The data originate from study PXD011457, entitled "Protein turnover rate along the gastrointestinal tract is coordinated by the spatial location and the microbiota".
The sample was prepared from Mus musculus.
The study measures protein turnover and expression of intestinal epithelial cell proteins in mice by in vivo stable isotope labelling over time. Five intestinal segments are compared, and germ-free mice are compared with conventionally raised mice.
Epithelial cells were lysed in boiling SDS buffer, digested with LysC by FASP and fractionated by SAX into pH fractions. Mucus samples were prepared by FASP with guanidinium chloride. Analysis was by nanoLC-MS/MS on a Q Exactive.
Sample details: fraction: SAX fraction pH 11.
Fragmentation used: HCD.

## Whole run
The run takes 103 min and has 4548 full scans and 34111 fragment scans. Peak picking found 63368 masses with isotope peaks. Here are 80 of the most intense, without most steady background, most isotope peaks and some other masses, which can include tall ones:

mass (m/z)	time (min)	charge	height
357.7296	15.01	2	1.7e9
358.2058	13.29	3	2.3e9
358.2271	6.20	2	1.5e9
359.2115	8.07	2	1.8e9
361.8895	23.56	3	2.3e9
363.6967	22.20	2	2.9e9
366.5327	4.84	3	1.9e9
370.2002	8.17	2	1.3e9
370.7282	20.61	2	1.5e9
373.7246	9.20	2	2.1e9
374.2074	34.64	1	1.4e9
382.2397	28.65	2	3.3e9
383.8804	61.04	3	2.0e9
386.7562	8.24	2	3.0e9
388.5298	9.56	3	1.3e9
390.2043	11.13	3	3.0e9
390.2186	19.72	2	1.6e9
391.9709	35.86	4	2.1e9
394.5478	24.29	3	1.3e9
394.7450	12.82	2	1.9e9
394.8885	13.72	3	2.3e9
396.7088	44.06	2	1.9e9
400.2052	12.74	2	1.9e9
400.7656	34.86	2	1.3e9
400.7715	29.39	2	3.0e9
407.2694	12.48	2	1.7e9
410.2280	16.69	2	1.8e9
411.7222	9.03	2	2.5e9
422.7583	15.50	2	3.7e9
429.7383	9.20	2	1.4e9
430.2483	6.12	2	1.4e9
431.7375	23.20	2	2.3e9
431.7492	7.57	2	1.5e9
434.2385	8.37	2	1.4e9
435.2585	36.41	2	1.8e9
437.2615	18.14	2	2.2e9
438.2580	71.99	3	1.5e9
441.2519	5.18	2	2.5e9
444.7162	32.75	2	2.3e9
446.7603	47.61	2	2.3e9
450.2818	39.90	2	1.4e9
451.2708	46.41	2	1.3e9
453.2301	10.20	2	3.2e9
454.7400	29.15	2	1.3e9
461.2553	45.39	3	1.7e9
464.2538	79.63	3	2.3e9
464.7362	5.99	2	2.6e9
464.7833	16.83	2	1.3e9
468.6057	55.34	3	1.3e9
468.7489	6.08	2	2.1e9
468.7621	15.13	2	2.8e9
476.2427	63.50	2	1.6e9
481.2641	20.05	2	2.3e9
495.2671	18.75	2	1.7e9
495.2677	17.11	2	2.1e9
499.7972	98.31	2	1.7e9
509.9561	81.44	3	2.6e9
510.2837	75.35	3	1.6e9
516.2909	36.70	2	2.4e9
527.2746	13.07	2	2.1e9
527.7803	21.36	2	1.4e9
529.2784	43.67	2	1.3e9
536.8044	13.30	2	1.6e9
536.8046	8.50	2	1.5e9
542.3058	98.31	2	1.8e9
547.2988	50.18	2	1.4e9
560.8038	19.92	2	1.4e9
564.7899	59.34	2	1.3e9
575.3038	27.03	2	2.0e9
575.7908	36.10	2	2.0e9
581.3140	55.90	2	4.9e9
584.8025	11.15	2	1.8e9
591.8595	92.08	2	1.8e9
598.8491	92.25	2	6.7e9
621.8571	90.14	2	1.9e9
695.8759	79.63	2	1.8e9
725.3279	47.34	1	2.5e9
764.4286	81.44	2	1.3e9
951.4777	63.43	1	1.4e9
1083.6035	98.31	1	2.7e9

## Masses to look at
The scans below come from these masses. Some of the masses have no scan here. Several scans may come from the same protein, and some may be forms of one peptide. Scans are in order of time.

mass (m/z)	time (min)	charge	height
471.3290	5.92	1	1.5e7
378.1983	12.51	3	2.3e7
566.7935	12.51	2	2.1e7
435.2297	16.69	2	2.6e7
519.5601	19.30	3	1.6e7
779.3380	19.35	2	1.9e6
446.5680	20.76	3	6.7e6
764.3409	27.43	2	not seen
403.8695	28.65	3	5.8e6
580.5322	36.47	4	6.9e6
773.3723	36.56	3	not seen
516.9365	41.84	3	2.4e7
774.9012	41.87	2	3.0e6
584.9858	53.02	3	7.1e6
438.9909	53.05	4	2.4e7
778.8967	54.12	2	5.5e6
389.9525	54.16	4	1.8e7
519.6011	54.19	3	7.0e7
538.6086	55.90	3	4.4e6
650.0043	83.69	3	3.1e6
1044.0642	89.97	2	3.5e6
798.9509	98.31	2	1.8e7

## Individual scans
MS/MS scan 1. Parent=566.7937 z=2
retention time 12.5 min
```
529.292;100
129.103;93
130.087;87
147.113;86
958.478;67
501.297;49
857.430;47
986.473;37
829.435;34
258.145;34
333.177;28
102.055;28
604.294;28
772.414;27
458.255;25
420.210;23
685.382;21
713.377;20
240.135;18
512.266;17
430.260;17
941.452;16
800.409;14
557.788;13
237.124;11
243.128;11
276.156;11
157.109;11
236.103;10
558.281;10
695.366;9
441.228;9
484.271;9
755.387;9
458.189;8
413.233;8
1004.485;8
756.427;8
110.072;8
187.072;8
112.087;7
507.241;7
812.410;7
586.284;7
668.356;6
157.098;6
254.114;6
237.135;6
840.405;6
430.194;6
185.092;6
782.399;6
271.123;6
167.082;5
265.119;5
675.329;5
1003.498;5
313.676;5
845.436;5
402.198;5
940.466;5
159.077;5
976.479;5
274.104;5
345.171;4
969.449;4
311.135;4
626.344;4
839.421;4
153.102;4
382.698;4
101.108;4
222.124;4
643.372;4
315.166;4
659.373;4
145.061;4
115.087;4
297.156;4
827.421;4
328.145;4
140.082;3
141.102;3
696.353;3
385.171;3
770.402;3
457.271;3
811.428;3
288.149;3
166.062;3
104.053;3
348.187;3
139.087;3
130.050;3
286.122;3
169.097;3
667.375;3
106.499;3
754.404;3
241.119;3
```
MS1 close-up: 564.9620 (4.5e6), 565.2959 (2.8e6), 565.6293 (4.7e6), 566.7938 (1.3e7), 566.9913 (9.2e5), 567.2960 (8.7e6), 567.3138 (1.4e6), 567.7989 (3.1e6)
Peak labels:
- 147.113: y1
- 276.156: y2
- 333.177: y3
- 420.210: y4
- 507.241: y5
- 604.294: y6
- 675.329: y7
- 845.436: y9
- 976.479: y10
- 288.149: b2
- 345.171: b3
- 458.255: b4
- 529.292: b5
- 626.344: b6
- 313.676: b6^2
- 713.377: b7
- 800.409: b8
- 857.430: b9
- 986.473: b10
- 129.103: y1-H2O
- 130.087: y1-NH3
- 258.145: y2-H2O
- 315.166: y3-H2O
- 402.198: y4-H2O
- 586.284: y6-H2O
- 770.402: y8-H2O
- 827.421: y9-H2O
- 271.123: b2-NH3
- 328.145: b3-NH3
- 441.228: b4-NH3
- 512.266: b5-NH3
- 695.366: b7-H2O
- 696.353: b7-NH3
- 348.187: b7-H2O^2
- 782.399: b8-H2O
- 839.421: b9-H2O
- 840.405: b9-NH3
- 969.449: b10-NH3
- 430.260: a4
- 501.297: a5
- 685.382: a7
- 772.414: a8
- 829.435: a9
- 958.478: a10
- 557.788: p-H2O^2
- 558.281: p-NH3^2
- 141.102: int(AP-CO)
- 145.061: int(SG)
- 157.098: int(PS-CO)
- 159.077: int(GE-CO)
- 167.082: int(PS-H2O)
- 169.097: int(AP)
- 185.092: int(PS)
- 187.072: int(GE)
- 274.104: int(SGE)
- 458.189: int(PSSGE)
- 101.108: imm K
- 102.055: imm E
- 104.053: imm M
- 112.087: imm R-NH3
Assignment: RMGLAPSSGEK - 99%
Source protein: E3 ubiquitin-protein ligase DTX3L (Dtx3l, Q3UIR3)

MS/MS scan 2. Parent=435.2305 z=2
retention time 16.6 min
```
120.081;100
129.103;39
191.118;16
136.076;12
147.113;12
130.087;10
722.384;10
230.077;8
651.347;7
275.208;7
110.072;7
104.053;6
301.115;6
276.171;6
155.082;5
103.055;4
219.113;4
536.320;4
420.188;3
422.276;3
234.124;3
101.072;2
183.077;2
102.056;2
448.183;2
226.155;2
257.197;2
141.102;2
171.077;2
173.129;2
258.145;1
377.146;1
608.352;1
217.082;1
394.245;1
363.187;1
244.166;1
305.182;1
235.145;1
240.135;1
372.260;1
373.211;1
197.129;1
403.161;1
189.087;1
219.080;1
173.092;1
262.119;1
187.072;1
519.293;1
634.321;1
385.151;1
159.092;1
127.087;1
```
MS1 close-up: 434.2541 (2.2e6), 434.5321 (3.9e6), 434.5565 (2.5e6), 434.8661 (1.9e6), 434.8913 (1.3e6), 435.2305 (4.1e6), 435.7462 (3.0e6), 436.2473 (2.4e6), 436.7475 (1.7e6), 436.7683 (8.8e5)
Peak labels:
- 147.113: y1
- 275.208: y2
- 422.276: y3
- 536.320: y4
- 651.347: y5
- 722.384: y6
- 219.113: b2
- 448.183: b4
- 129.103: y1-H2O
- 130.087: y1-NH3
- 257.197: y2-H2O
- 519.293: y4-NH3
- 634.321: y5-NH3
- 191.118: a2
- 420.188: a4
- 187.072: int(AD)
- 230.077: int(DN)
- 234.124: int(NF-CO)
- 262.119: int(NF)
- 276.171: int(FK)
- 301.115: int(ADN)
- 377.146: int(DNF)
- 120.081: imm F
Assignment: FADNFKK - 99%
Source protein: E3 ubiquitin-protein ligase DTX3L (Dtx3l, Q3UIR3)

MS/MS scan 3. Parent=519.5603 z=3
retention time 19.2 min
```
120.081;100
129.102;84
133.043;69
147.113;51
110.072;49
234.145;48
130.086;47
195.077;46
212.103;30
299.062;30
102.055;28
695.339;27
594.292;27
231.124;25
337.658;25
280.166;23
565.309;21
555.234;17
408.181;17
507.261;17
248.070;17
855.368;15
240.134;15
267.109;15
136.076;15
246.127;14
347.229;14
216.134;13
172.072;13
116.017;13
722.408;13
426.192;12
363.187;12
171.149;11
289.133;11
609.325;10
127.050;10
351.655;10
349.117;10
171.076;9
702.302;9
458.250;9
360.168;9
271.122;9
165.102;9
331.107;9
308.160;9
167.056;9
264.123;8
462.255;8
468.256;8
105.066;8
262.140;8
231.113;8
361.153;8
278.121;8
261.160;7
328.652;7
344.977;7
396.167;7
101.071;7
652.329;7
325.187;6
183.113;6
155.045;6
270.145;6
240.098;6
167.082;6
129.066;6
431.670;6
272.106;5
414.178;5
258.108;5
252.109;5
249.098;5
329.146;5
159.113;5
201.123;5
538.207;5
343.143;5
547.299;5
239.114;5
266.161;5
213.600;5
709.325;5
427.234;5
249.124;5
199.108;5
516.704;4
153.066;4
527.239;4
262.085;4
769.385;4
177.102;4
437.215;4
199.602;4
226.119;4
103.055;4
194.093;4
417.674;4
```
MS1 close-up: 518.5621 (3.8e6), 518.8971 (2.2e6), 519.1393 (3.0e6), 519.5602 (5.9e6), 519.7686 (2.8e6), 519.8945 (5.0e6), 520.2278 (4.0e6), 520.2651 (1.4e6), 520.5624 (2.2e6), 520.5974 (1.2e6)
Peak labels:
- 147.113: y1
- 234.145: y2
- 347.229: y3
- 507.261: y4
- 594.292: y5
- 695.339: y6
- 855.368: y7
- 289.133: b2
- 426.192: b3
- 213.600: b3^2
- 555.234: b4
- 278.121: b4^2
- 702.302: b5
- 351.655: b5^2
- 431.670: b6^2
- 129.102: y1-H2O
- 130.086: y1-NH3
- 216.134: y2-H2O
- 271.122: b2-H2O
- 272.106: b2-NH3
- 408.181: b3-H2O
- 538.207: b4-NH3
- 343.143: b5-NH3^2
- 516.704: b8-H2O^2
- 133.043: a1
- 527.239: a4
- 183.113: int(IS-H2O)
- 201.123: int(IS)
- 239.114: int(HE-CO)
- 248.070: int(SC[+57.0215])
- 249.098: int(HE-H2O)
- 262.085: int(C[+57.0215]T)
- 266.161: int(KH)
- 267.109: int(HE)
- 331.107: int(C[+57.0215]TS-H2O)
- 349.117: int(C[+57.0215]TS)
- 361.153: int(SC[+57.0215]I)
- 396.167: int(HEF-H2O)
- 414.178: int(HEF)
- 102.055: imm E
- 110.072: imm H
- 120.081: imm F
Assignment: C[+57.0215]KHEFC[+57.0215]TSC[+57.0215]ISK - 99%
Source protein: E3 ubiquitin-protein ligase DTX3L (Dtx3l, Q3UIR3)

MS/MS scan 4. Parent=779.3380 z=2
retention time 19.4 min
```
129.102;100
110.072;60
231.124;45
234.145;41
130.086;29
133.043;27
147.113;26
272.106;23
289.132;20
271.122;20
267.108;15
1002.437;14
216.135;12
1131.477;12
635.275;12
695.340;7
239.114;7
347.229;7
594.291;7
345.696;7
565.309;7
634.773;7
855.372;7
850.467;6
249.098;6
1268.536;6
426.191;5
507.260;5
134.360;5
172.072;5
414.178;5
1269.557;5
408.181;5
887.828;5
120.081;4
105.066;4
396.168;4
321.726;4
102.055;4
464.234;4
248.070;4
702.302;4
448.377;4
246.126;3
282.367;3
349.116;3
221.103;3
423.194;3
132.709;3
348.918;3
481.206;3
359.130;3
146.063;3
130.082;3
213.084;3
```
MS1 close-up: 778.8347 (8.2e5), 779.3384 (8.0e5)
Peak labels:
- 147.113: y1
- 234.145: y2
- 347.229: y3
- 507.260: y4
- 594.291: y5
- 695.340: y6
- 855.372: y7
- 1002.437: y8
- 1131.477: y9
- 1268.536: y10
- 634.773: y10^2
- 289.132: b2
- 426.191: b3
- 702.302: b5
- 129.102: y1-H2O
- 130.086: y1-NH3
- 216.135: y2-H2O
- 271.122: b2-H2O
- 272.106: b2-NH3
- 408.181: b3-H2O
- 133.043: a1
- 239.114: int(HE-CO)
- 248.070: int(SC[+57.0215])
- 249.098: int(HE-H2O)
- 267.108: int(HE)
- 349.116: int(C[+57.0215]TS)
- 396.168: int(HEF-H2O)
- 414.178: int(HEF)
- 102.055: imm E
- 110.072: imm H
- 120.081: imm F
- 635.275: y10^2 iso1
Assignment: C[+57.0215]KHEFC[+57.0215]TSC[+57.0215]ISK at M+1 - 99%
Source protein: E3 ubiquitin-protein ligase DTX3L (Dtx3l, Q3UIR3)

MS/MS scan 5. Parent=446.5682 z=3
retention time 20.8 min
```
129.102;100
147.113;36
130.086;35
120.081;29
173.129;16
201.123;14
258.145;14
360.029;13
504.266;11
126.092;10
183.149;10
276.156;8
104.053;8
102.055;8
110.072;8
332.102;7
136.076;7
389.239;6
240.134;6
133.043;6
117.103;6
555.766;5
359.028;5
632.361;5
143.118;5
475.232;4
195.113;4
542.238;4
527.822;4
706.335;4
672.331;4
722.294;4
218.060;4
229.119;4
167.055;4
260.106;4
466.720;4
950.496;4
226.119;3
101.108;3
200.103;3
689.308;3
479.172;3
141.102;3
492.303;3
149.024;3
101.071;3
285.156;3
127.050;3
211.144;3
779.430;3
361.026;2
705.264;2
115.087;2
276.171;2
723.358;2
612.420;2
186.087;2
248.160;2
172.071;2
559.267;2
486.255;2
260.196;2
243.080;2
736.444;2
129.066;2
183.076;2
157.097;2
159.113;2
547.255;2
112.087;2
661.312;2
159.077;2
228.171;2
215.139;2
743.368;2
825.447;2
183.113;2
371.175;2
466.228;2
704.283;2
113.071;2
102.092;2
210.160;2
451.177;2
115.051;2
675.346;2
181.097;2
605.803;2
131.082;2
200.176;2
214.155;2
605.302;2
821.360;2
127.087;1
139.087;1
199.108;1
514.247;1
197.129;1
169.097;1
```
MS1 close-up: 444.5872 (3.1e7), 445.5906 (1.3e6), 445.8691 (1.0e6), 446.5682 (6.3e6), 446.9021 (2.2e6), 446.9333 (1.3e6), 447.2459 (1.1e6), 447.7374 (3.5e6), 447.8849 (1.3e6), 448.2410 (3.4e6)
Peak labels:
- 147.113: y1
- 276.156: y2
- 389.239: y3
- 504.266: y4
- 632.361: y5
- 779.430: y6
- 950.496: y8
- 555.766: y9^2
- 605.302: y10^2
- 228.171: b2
- 559.267: b5
- 706.335: b6
- 475.232: b8^2
- 129.102: y1-H2O
- 130.086: y1-NH3
- 258.145: y2-H2O
- 486.255: y4-H2O
- 547.255: y9-NH3^2
- 210.160: b2-H2O
- 211.144: b2-NH3
- 371.175: b3-NH3
- 542.238: b5-NH3
- 689.308: b6-NH3
- 466.228: b8-H2O^2
- 466.720: b8-NH3^2
- 101.108: a1
- 200.176: a2
- 332.102: int(C[+57.0215]GN)
- 479.172: int(C[+57.0215]GNF)
- 102.055: imm E
- 120.081: imm F
- 133.043: imm C(cam)
- 605.803: y10^2 iso1
Assignment: KVC[+57.0215]GNFKDIEK - 99%
Source protein: E3 ubiquitin-protein ligase DTX3L (Dtx3l, Q3UIR3)

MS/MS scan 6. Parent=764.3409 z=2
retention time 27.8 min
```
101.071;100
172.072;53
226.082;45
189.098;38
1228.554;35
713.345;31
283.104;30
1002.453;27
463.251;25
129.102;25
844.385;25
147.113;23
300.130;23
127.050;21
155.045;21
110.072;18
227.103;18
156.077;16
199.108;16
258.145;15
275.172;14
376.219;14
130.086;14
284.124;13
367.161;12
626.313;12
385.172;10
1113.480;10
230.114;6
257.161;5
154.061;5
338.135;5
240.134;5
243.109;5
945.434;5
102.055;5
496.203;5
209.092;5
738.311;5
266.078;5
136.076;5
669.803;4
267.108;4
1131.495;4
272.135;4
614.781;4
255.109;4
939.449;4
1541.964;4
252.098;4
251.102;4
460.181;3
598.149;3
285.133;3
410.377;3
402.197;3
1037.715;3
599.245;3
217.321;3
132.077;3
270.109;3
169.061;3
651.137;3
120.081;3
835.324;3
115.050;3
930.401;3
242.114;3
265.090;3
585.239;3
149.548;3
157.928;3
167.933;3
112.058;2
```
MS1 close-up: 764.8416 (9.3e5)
Peak labels:
- 147.113: y1
- 275.172: y2
- 376.219: y3
- 463.251: y4
- 626.313: y5
- 713.345: y6
- 844.385: y7
- 945.434: y8
- 1002.453: y9
- 1131.495: y10
- 1228.554: y11
- 614.781: y11^2
- 172.072: b2
- 300.130: b3
- 129.102: y1-H2O
- 130.086: y1-NH3
- 257.161: y2-H2O
- 258.145: y2-NH3
- 1113.480: y10-H2O
- 669.803: y12-H2O^2
- 154.061: b2-H2O
- 155.045: b2-NH3
- 283.104: b3-NH3
- 272.135: a3
- 199.108: int(PE-CO)
- 209.092: int(PE-H2O)
- 227.103: int(PE)
- 230.114: int(TQ)
- 243.109: int(NQ)
- 251.102: int(SY)
- 284.124: int(PEG)
- 338.135: int(SYS)
- 385.172: int(PEGT)
- 101.071: imm Q
- 102.055: imm E
- 136.076: imm Y
Assignment: GNQPEGTMSYSTQK - 99%
Source protein: E3 ubiquitin-protein ligase DTX3L (Dtx3l, Q3UIR3)

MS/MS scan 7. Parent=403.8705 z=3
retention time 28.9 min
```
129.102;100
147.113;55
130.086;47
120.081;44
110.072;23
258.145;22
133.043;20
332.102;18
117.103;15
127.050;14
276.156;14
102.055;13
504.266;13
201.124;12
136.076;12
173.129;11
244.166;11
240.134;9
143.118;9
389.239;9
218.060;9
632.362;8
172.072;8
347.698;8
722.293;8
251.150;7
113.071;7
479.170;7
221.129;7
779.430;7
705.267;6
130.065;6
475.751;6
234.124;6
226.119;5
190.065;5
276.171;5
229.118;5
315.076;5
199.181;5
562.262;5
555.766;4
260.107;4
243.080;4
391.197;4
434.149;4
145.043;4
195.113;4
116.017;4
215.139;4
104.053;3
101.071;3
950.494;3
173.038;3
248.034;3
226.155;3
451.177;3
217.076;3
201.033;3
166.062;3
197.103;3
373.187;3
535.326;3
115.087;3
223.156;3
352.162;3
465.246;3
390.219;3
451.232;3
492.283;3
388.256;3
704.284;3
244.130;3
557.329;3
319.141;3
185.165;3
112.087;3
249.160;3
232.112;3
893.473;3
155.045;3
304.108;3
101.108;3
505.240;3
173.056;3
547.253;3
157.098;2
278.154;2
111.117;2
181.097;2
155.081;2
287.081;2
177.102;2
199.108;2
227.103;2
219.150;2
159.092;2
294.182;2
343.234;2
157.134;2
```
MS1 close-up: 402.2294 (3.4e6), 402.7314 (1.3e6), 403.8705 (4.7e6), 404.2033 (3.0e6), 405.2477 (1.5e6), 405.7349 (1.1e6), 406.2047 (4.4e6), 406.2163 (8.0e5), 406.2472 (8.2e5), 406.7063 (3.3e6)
Compared with scan 5, the neutral mass is about 128.09 Da lighter. Shared peaks include scan 5's y1, y2, y3, y4, y5, y6, y8 and y9^2.
Peak labels:
- 147.113: y1
- 276.156: y2
- 389.239: y3
- 504.266: y4
- 632.362: y5
- 779.430: y6
- 390.219: y6^2
- 893.473: y7
- 950.494: y8
- 475.751: y8^2
- 555.766: y9^2
- 260.107: b2
- 129.102: y1-H2O
- 130.086: y1-NH3
- 258.145: y2-H2O
- 547.253: y9-NH3^2
- 232.112: a2
- 319.141: int(GNF)
- 332.102: int(C[+57.0215]GN)
- 391.197: int(FKD)
- 479.170: int(C[+57.0215]GNF)
- 505.240: int(NFKD)
- 101.108: imm K
- 102.055: imm E
- 120.081: imm F
- 133.043: imm C(cam)
Assignment: VC[+57.0215]GNFKDIEK - 99%
Source protein: E3 ubiquitin-protein ligase DTX3L (Dtx3l, Q3UIR3)

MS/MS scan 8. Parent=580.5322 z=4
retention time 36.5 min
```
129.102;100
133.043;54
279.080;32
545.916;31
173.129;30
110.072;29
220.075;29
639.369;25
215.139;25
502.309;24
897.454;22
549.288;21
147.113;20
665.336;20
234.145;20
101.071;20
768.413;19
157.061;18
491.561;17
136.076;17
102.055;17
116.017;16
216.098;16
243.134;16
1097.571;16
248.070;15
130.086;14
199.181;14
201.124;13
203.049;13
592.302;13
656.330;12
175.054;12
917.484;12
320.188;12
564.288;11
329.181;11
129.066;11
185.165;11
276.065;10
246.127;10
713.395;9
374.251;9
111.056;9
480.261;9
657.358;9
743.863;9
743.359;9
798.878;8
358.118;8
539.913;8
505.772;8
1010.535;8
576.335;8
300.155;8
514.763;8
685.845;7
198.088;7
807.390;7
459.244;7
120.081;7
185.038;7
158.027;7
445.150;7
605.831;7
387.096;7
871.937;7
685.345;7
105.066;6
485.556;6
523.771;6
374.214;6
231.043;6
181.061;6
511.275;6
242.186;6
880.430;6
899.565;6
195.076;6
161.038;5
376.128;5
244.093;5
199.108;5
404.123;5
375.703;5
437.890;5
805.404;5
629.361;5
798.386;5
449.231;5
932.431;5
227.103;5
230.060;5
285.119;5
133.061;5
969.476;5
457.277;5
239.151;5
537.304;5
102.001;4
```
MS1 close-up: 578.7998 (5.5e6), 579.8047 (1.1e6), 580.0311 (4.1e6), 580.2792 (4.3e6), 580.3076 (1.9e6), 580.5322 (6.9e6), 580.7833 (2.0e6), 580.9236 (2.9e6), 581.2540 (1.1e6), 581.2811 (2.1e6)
Peak labels:
- 147.113: y1
- 374.251: y3
- 502.309: y4
- 639.369: y5
- 320.188: y5^2
- 768.413: y6
- 897.454: y7
- 449.231: y7^2
- 1010.535: y8
- 505.772: y8^2
- 1097.571: y9
- 549.288: y9^2
- 605.831: y10^2
- 685.845: y11^2
- 743.359: y12^2
- 807.390: y13^2
- 248.070: b2
- 376.128: b3
- 129.102: y1-H2O
- 130.086: y1-NH3
- 201.124: y2-NH3
- 375.703: y6-H2O^2
- 880.430: y7-NH3
- 798.386: y13-H2O^2
- 798.878: y13-NH3^2
- 230.060: b2-H2O
- 358.118: b3-H2O
- 445.150: b4-H2O
- 133.043: a1
- 220.075: a2
- 329.181: int(QSL)
- 404.123: int(QDC[+57.0215])
- 457.277: int(QSLK)
- 101.071: imm Q
- 102.055: imm E
- 110.072: imm H
- 743.863: y12^2 iso1
Assignment: C[+57.0215]SQSLKQDC[+57.0215]ISLEEHQRAK at M+2 - 99%
Source protein: E3 ubiquitin-protein ligase DTX3L (Dtx3l, Q3UIR3)

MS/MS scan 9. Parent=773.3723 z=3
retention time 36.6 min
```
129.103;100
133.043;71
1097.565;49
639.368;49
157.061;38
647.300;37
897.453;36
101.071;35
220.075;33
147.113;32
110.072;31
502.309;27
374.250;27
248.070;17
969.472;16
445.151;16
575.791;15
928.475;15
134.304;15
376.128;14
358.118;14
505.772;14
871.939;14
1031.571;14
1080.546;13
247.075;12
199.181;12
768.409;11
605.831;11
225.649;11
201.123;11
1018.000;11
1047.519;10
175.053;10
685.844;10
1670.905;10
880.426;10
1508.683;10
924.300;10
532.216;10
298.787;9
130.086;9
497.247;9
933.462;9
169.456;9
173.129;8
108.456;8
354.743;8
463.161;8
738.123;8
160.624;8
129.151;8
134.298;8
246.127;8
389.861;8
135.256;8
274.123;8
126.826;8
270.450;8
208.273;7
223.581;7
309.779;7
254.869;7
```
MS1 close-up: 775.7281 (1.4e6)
Peak labels:
- 147.113: y1
- 374.250: y3
- 502.309: y4
- 639.368: y5
- 768.409: y6
- 897.453: y7
- 505.772: y8^2
- 1097.565: y9
- 605.831: y10^2
- 685.844: y11^2
- 248.070: b2
- 376.128: b3
- 463.161: b4
- 129.103: y1-H2O
- 130.086: y1-NH3
- 201.123: y2-NH3
- 880.426: y7-NH3
- 1080.546: y9-NH3
- 358.118: b3-H2O
- 445.151: b4-H2O
- 133.043: a1
- 220.075: a2
- 246.127: int(C[+57.0215]I-CO)
- 274.123: int(C[+57.0215]I)
- 532.216: int(KQDC[+57.0215])
- 101.071: imm Q
- 110.072: imm H
Assignment: C[+57.0215]SQSLKQDC[+57.0215]ISLEEHQRAK at M+1 - 70%; alternatively C[+57.0215]SQSLKQ[+0.9840]DC[+57.0215]ISLEEHQRAK - 25%
Source protein: E3 ubiquitin-protein ligase DTX3L (Dtx3l, Q3UIR3)

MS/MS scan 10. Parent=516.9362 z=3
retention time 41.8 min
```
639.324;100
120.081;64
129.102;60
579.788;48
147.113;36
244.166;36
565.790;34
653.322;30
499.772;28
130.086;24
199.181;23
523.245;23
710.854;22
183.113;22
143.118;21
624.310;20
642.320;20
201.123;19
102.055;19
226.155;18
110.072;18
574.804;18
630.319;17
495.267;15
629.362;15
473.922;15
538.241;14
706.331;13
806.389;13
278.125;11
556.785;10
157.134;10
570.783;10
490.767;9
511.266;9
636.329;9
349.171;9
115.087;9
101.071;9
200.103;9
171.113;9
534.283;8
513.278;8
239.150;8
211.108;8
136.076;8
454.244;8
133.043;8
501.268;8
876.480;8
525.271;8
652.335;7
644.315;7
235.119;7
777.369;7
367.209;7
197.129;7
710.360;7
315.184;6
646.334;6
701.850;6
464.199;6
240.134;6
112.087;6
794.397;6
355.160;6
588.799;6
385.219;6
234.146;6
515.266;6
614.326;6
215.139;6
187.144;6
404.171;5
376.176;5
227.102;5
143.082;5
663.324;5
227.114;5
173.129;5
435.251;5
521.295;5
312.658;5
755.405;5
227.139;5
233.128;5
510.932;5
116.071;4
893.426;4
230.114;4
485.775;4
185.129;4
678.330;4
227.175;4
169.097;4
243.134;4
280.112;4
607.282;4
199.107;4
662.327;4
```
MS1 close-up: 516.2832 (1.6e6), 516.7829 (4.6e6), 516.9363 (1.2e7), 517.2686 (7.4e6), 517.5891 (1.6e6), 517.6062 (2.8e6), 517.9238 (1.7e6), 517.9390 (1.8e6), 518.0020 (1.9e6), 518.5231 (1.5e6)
Peak labels:
- 147.113: y1
- 244.166: y2
- 794.397: y6
- 454.244: y7^2
- 473.922: y11^3
- 385.219: b3
- 513.278: b4
- 642.320: b5
- 755.405: b6
- 499.772: b8^2
- 579.788: b9^2
- 653.322: b10^2
- 701.850: b11^2
- 129.102: y1-H2O
- 130.086: y1-NH3
- 226.155: y2-H2O
- 227.139: y2-NH3
- 777.369: y6-NH3
- 652.335: y10-NH3^2
- 211.108: b2-H2O
- 367.209: b3-H2O
- 495.267: b4-H2O
- 624.310: b5-H2O
- 312.658: b5-H2O^2
- 490.767: b8-H2O^2
- 570.783: b9-H2O^2
- 644.315: b10-H2O^2
- 102.055: a1
- 201.123: a2
- 614.326: a5
- 510.932: p-H2O^3
- 511.266: p-NH3^3
- 404.171: int(SRC[+57.0215])
- 101.071: imm Q
- 112.087: imm R-NH3
- 120.081: imm F
- 133.043: imm C(cam)
Assignment: EVRQELSRC[+57.0215]FPK - 99%
Source protein: E3 ubiquitin-protein ligase DTX3L (Dtx3l, Q3UIR3)

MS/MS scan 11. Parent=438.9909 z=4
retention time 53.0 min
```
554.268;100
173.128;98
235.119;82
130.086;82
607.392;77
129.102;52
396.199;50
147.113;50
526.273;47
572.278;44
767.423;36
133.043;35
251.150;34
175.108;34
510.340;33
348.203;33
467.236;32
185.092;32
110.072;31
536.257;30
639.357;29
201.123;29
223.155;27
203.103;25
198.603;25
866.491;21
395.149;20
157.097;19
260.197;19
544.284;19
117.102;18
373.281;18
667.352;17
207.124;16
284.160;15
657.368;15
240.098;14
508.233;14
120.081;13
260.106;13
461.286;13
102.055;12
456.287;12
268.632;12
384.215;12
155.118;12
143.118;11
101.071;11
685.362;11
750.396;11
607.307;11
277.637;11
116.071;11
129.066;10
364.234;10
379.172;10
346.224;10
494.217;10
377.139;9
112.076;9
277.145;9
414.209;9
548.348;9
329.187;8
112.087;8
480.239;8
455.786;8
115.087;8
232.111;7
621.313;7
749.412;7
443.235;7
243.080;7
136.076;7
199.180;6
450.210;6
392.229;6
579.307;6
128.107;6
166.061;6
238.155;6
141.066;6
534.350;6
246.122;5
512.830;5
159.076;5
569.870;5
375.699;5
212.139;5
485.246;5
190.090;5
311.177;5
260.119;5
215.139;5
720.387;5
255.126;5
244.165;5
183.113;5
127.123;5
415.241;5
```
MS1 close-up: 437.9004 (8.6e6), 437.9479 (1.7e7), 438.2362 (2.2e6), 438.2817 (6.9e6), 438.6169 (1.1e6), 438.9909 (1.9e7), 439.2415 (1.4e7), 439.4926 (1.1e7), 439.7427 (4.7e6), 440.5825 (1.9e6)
Peak labels:
- 147.113: y1
- 260.197: y2
- 373.281: y3
- 510.340: y4
- 607.392: y5
- 767.423: y6
- 384.215: y6^2
- 866.491: y7
- 414.209: b3
- 485.246: b4
- 572.278: b5
- 685.362: b6
- 129.102: y1-H2O
- 130.086: y1-NH3
- 750.396: y6-NH3
- 375.699: y6-NH3^2
- 240.098: b2-H2O
- 396.199: b3-H2O
- 198.603: b3-H2O^2
- 467.236: b4-H2O
- 554.268: b5-H2O
- 277.637: b5-H2O^2
- 667.352: b6-H2O
- 102.055: a1
- 544.284: a5
- 657.368: a6
- 348.203: int(PHI)
- 364.234: int(HII)
- 395.149: int(C[+57.0215]PH)
- 443.235: int(QRAS)
- 461.286: int(PHII)
- 494.217: int(VC[+57.0215]PH)
- 508.233: int(C[+57.0215]PHI)
- 101.071: imm Q
- 110.072: imm H
- 112.087: imm R-NH3
- 133.043: imm C(cam)
Assignment: EQRASITTVC[+57.0215]PHIIK - 99%
Source protein: E3 ubiquitin-protein ligase DTX3L (Dtx3l, Q3UIR3)

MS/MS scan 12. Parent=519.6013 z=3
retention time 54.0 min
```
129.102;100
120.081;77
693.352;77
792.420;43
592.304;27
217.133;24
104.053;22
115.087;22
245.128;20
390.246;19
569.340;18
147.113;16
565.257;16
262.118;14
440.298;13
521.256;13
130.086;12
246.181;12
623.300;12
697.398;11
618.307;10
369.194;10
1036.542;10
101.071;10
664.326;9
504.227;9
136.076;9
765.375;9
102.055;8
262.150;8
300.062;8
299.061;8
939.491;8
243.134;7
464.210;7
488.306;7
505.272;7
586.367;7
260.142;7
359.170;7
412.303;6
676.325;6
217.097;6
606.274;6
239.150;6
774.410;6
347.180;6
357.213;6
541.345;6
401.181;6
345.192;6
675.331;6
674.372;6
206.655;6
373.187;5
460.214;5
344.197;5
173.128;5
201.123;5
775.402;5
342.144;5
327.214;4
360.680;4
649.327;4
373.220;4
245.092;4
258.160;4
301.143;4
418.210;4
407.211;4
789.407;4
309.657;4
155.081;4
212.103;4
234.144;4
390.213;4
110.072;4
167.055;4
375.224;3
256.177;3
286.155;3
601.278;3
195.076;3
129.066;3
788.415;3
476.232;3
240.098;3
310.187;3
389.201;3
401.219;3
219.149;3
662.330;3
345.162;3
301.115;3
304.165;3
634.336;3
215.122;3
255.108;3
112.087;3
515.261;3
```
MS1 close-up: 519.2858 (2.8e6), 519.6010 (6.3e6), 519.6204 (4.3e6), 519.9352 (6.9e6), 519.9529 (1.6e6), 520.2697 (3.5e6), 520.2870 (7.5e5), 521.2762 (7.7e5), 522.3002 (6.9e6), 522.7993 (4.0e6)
Peak labels:
- 147.113: y1
- 234.144: y2
- 390.246: y3
- 505.272: y4
- 592.304: y5
- 693.352: y6
- 347.180: y6^2
- 792.420: y7
- 939.491: y8
- 1036.542: y9
- 649.327: y11^2
- 260.142: b2
- 407.211: b3
- 521.256: b4
- 618.307: b5
- 309.657: b5^2
- 765.375: b6
- 662.330: b11^2
- 129.102: y1-H2O
- 130.086: y1-NH3
- 373.220: y3-NH3
- 676.325: y6-NH3
- 774.410: y7-H2O
- 775.402: y7-NH3
- 389.201: b3-H2O
- 504.227: b4-NH3
- 601.278: b5-NH3
- 301.143: b5-NH3^2
- 173.128: int(VT-CO)
- 201.123: int(VT)
- 212.103: int(NP)
- 217.133: int(PF-CO)
- 245.128: int(PF)
- 262.118: int(FN)
- 344.197: int(PFV)
- 359.170: int(FNP)
- 390.213: int(KFN)
- 460.214: int(TSDR)
- 104.053: imm M
- 112.087: imm R-NH3
- 120.081: imm F
Assignment: MKFNPFVTSDRSK - 99%
Source protein: Large ribosomal subunit protein uL24 (Rpl26, P61255)
Probable co-eluting peptide: VRALEQANGELEVK (3+), giving y2 246.181, b2 256.177, b3 327.214, y3 375.224, b4 440.298, y4 488.306, b5 569.340, y6 674.372, b6 697.398, y7 788.415

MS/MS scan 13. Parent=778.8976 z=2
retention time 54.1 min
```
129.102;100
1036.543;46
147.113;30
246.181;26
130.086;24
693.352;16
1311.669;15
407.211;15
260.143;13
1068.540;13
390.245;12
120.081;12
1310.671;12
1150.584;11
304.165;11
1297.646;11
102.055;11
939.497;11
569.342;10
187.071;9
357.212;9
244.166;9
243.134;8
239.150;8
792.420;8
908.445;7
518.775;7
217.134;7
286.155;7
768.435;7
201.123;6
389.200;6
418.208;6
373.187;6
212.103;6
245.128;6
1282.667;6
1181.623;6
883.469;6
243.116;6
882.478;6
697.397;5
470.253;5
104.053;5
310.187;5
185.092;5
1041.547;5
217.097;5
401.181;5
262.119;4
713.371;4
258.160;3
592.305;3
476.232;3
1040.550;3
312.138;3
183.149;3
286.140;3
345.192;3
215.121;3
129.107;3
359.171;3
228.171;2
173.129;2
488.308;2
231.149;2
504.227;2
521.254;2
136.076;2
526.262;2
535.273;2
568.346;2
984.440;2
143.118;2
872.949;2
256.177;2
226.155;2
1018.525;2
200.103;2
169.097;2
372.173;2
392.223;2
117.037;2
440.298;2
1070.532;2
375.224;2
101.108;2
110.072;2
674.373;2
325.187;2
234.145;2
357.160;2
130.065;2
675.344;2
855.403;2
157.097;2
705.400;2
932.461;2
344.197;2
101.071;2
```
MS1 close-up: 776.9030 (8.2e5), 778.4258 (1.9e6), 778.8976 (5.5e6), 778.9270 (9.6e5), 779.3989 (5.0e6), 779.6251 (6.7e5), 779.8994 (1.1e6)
Same neutral mass as scan 12, in a different charge state and at about the same time. Recurring here: scan 12's y1, y2, y3, y5, y6, y7, y8 and y9.
Peak labels:
- 147.113: y1
- 234.145: y2
- 390.245: y3
- 592.305: y5
- 693.352: y6
- 792.420: y7
- 939.497: y8
- 470.253: y8^2
- 1036.543: y9
- 518.775: y9^2
- 1150.584: y10
- 1297.646: y11
- 713.371: y12^2
- 260.143: b2
- 407.211: b3
- 521.254: b4
- 129.102: y1-H2O
- 130.086: y1-NH3
- 675.344: y6-H2O
- 1018.525: y9-H2O
- 243.116: b2-NH3
- 389.200: b3-H2O
- 504.227: b4-NH3
- 344.197: int(PFV)
- 359.171: int(FNP)
- 101.108: imm K
- 104.053: imm M
- 120.081: imm F
Assignment: MKFNPFVTSDRSK - 99%
Source protein: Large ribosomal subunit protein uL24 (Rpl26, P61255)
Probable co-eluting peptide: VRALEQANGELEVK (2+), giving y2 246.181, b2 256.177, y3 375.224, b4 440.298, y4 488.308, b5 569.342, y6 674.373, b6 697.397, b7 768.435, b8 882.478, b10 1068.540, b11 1181.623, b12 1310.671

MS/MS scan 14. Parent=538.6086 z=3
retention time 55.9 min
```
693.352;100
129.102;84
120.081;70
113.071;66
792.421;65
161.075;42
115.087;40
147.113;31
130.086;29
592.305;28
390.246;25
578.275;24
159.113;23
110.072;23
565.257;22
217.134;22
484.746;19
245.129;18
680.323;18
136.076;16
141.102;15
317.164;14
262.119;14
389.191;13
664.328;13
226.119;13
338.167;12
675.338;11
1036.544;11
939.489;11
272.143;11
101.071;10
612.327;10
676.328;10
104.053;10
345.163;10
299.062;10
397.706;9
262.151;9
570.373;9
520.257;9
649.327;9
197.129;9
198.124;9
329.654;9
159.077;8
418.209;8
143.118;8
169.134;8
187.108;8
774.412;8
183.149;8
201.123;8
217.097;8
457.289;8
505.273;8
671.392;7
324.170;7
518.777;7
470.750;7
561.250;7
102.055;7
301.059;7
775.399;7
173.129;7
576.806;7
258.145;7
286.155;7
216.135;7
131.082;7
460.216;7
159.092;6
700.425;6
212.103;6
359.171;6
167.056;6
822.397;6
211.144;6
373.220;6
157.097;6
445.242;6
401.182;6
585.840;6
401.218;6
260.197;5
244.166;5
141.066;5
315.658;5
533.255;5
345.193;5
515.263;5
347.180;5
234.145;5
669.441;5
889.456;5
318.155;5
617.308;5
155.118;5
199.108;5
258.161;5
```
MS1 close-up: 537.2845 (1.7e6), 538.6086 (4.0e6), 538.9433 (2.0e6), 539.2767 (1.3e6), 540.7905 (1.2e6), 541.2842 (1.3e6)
Compared with scan 12, the neutral mass is about 57.02 Da heavier. Recurring here: scan 12's y4, y5, y6, y6^2, y7, y8, y9 and y11^2. Shifted by that mass, divided by the ion's charge: scan 12's b2 to 317.164, b4 to 578.275, b5^2 to 338.167, b6 to 822.397.
Peak labels:
- 147.113: y1
- 234.145: y2
- 390.246: y3
- 505.273: y4
- 592.305: y5
- 693.352: y6
- 347.180: y6^2
- 792.421: y7
- 939.489: y8
- 1036.544: y9
- 518.777: y9^2
- 649.327: y11^2
- 317.164: b2
- 578.275: b4
- 338.167: b5^2
- 822.397: b6
- 129.102: y1-H2O
- 130.086: y1-NH3
- 216.135: y2-H2O
- 373.220: y3-NH3
- 676.328: y6-NH3
- 774.412: y7-H2O
- 775.399: y7-NH3
- 561.250: b4-NH3
- 329.654: b5-NH3^2
- 161.075: a1
- 173.129: int(VT-CO)
- 201.123: int(VT)
- 212.103: int(NP)
- 217.134: int(PF-CO)
- 245.129: int(PF)
- 262.119: int(FN)
- 359.171: int(FNP)
- 445.242: int(PFVT)
- 460.216: int(TSDR)
- 104.053: imm M
- 120.081: imm F
Assignment: [+57.0215]-MKFNPFVTSDRSK - 60%; alternatively MK[+57.0215]FNPFVTSDRSK - 10%
Source protein: Large ribosomal subunit protein uL24 (Rpl26, P61255), if the peptide is right

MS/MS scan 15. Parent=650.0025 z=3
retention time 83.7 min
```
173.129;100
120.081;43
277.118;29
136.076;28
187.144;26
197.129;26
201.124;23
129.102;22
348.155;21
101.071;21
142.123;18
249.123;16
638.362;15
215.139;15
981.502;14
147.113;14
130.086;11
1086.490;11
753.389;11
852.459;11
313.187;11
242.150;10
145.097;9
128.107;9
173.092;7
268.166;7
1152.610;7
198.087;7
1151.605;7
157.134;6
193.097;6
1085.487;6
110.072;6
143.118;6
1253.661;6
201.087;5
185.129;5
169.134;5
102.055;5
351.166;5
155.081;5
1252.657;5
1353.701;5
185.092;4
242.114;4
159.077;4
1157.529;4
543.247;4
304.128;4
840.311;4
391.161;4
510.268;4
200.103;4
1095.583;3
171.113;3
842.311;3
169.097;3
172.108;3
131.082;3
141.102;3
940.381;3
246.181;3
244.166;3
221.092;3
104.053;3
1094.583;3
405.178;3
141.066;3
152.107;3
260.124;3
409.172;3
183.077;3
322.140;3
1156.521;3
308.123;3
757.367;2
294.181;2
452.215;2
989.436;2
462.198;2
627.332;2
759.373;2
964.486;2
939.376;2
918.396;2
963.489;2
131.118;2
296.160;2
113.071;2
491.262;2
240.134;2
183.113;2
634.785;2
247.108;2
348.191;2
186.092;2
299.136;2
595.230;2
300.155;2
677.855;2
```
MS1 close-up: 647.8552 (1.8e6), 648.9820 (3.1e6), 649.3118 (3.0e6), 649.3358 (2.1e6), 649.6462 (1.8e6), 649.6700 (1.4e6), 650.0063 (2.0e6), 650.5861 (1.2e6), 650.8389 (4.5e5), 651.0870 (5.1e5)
Peak labels:
- 147.113: y1
- 294.181: y2
- 638.362: y5
- 753.389: y6
- 852.459: y7
- 981.502: y8
- 1094.583: y9
- 1151.605: y10
- 1252.657: y11
- 1353.701: y12
- 215.139: b2
- 129.102: y1-H2O
- 130.086: y1-NH3
- 963.489: y8-H2O
- 197.129: b2-H2O
- 268.166: b3-H2O
- 187.144: a2
- 242.114: int(TAS-H2O)
- 260.124: int(TAS)
- 300.155: int(GIE)
- 304.128: int(GYT-H2O)
- 308.123: int(SGY)
- 322.140: int(GYT)
- 409.172: int(SGYT)
- 102.055: imm E
- 120.081: imm F
- 136.076: imm Y
- 964.486: y8-H2O iso1
- 1095.583: y9 iso1
- 1152.610: y10 iso1
- 1253.661: y11 iso1
Assignment: ITASGYTTGIEVDSTRFK at M+2 - 99%
Source protein: E3 ubiquitin-protein ligase DTX3L (Dtx3l, Q3UIR3)

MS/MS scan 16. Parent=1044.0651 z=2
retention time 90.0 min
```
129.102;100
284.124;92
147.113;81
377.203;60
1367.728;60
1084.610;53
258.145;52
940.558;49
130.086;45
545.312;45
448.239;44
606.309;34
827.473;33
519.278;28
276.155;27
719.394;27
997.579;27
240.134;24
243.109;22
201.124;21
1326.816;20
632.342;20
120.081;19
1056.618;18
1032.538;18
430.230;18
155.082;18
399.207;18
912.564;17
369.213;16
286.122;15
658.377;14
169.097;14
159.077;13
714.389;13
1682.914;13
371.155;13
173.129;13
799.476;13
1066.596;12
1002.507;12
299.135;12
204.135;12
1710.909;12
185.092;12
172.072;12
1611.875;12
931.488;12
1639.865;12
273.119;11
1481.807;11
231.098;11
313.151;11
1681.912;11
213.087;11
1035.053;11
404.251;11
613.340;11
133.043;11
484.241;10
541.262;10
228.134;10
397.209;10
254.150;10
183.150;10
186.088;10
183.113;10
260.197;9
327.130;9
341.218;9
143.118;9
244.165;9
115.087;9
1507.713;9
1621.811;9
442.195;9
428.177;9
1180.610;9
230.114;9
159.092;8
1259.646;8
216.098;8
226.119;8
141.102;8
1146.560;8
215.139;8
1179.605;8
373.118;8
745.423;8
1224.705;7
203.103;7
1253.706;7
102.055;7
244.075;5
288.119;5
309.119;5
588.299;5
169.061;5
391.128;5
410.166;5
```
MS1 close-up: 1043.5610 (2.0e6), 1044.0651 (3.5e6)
Peak labels:
- 147.113: y1
- 276.155: y2
- 377.203: y3
- 448.239: y4
- 519.278: y5
- 606.309: y6
- 719.394: y7
- 1002.507: y10
- 1146.560: y12
- 1259.646: y13
- 186.088: b2
- 243.109: b3
- 399.207: b4
- 613.340: b6
- 714.389: b7
- 827.473: b8
- 940.558: b9
- 997.579: b10
- 1084.610: b11
- 1367.728: b14
- 129.102: y1-H2O
- 130.086: y1-NH3
- 258.145: y2-H2O
- 430.230: y4-H2O
- 588.299: y6-H2O
- 169.061: b2-NH3
- 1066.596: b11-H2O
- 799.476: a8
- 912.564: a9
- 1056.618: a11
- 1035.053: p-NH3^2
- 141.102: int(PA-CO)
- 159.077: int(SA)
- 169.097: int(PA)
- 173.129: int(IS-CO)
- 183.113: int(IS-H2O)
- 185.092: int(SP)
- 201.124: int(IS)
- 203.103: int(TE-CO)
- 213.087: int(TE-H2O)
- 215.139: int(TL)
- 230.114: int(SAA)
- 231.098: int(TE)
- 284.124: int(PAD)
- 313.151: int(GSPA)
- 371.155: int(SPAD)
- 397.209: int(PADI)
- 484.241: int(PADIS)
- 102.055: imm E
Assignment: GQGRTLTLLGSPADISAATEK at M+1 - 99%
Source protein: E3 ubiquitin-protein ligase DTX3L (Dtx3l, Q3UIR3)

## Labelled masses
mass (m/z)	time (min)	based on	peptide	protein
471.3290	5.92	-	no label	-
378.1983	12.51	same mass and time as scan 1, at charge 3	RMGLAPSSGEK	Dtx3l
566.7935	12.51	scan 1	RMGLAPSSGEK	Dtx3l
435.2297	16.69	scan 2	FADNFKK	Dtx3l
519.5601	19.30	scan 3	C[+57.0215]KHEFC[+57.0215]TSC[+57.0215]ISK	Dtx3l
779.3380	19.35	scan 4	C[+57.0215]KHEFC[+57.0215]TSC[+57.0215]ISK at M+1	Dtx3l
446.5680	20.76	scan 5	KVC[+57.0215]GNFKDIEK	Dtx3l
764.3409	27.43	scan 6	GNQPEGTMSYSTQK	Dtx3l
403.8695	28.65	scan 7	VC[+57.0215]GNFKDIEK	Dtx3l
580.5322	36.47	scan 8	C[+57.0215]SQSLKQDC[+57.0215]ISLEEHQRAK at M+2	Dtx3l
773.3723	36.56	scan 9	C[+57.0215]SQSLKQDC[+57.0215]ISLEEHQRAK at M+1 (uncertain)	Dtx3l
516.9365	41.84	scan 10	EVRQELSRC[+57.0215]FPK	Dtx3l
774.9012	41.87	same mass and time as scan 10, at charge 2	EVRQELSRC[+57.0215]FPK	Dtx3l
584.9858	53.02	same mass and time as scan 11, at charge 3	EQRASITTVC[+57.0215]PHIIK	Dtx3l
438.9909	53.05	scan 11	EQRASITTVC[+57.0215]PHIIK	Dtx3l
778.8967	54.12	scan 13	MKFNPFVTSDRSK	Rpl26
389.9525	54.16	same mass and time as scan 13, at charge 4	MKFNPFVTSDRSK	Rpl26
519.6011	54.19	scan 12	MKFNPFVTSDRSK	Rpl26
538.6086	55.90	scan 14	[+57.0215]-MKFNPFVTSDRSK (uncertain)	Rpl26, if the peptide is right
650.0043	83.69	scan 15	ITASGYTTGIEVDSTRFK at M+2	Dtx3l
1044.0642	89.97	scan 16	GQGRTLTLLGSPADISAATEK at M+1	Dtx3l
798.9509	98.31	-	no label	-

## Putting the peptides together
- Scans 1, 2, 3, 4, 5, 6, 7, 8, 9, 10, 11, 15 and 16: 11 peptides of E3 ubiquitin-protein ligase DTX3L (Dtx3l, Q3UIR3). These scans cover residues 162-176, 186-196, 306-336, 341-361, 373-390, 474-480, 513-523, 585-596 and 616-629 of its 748 residues.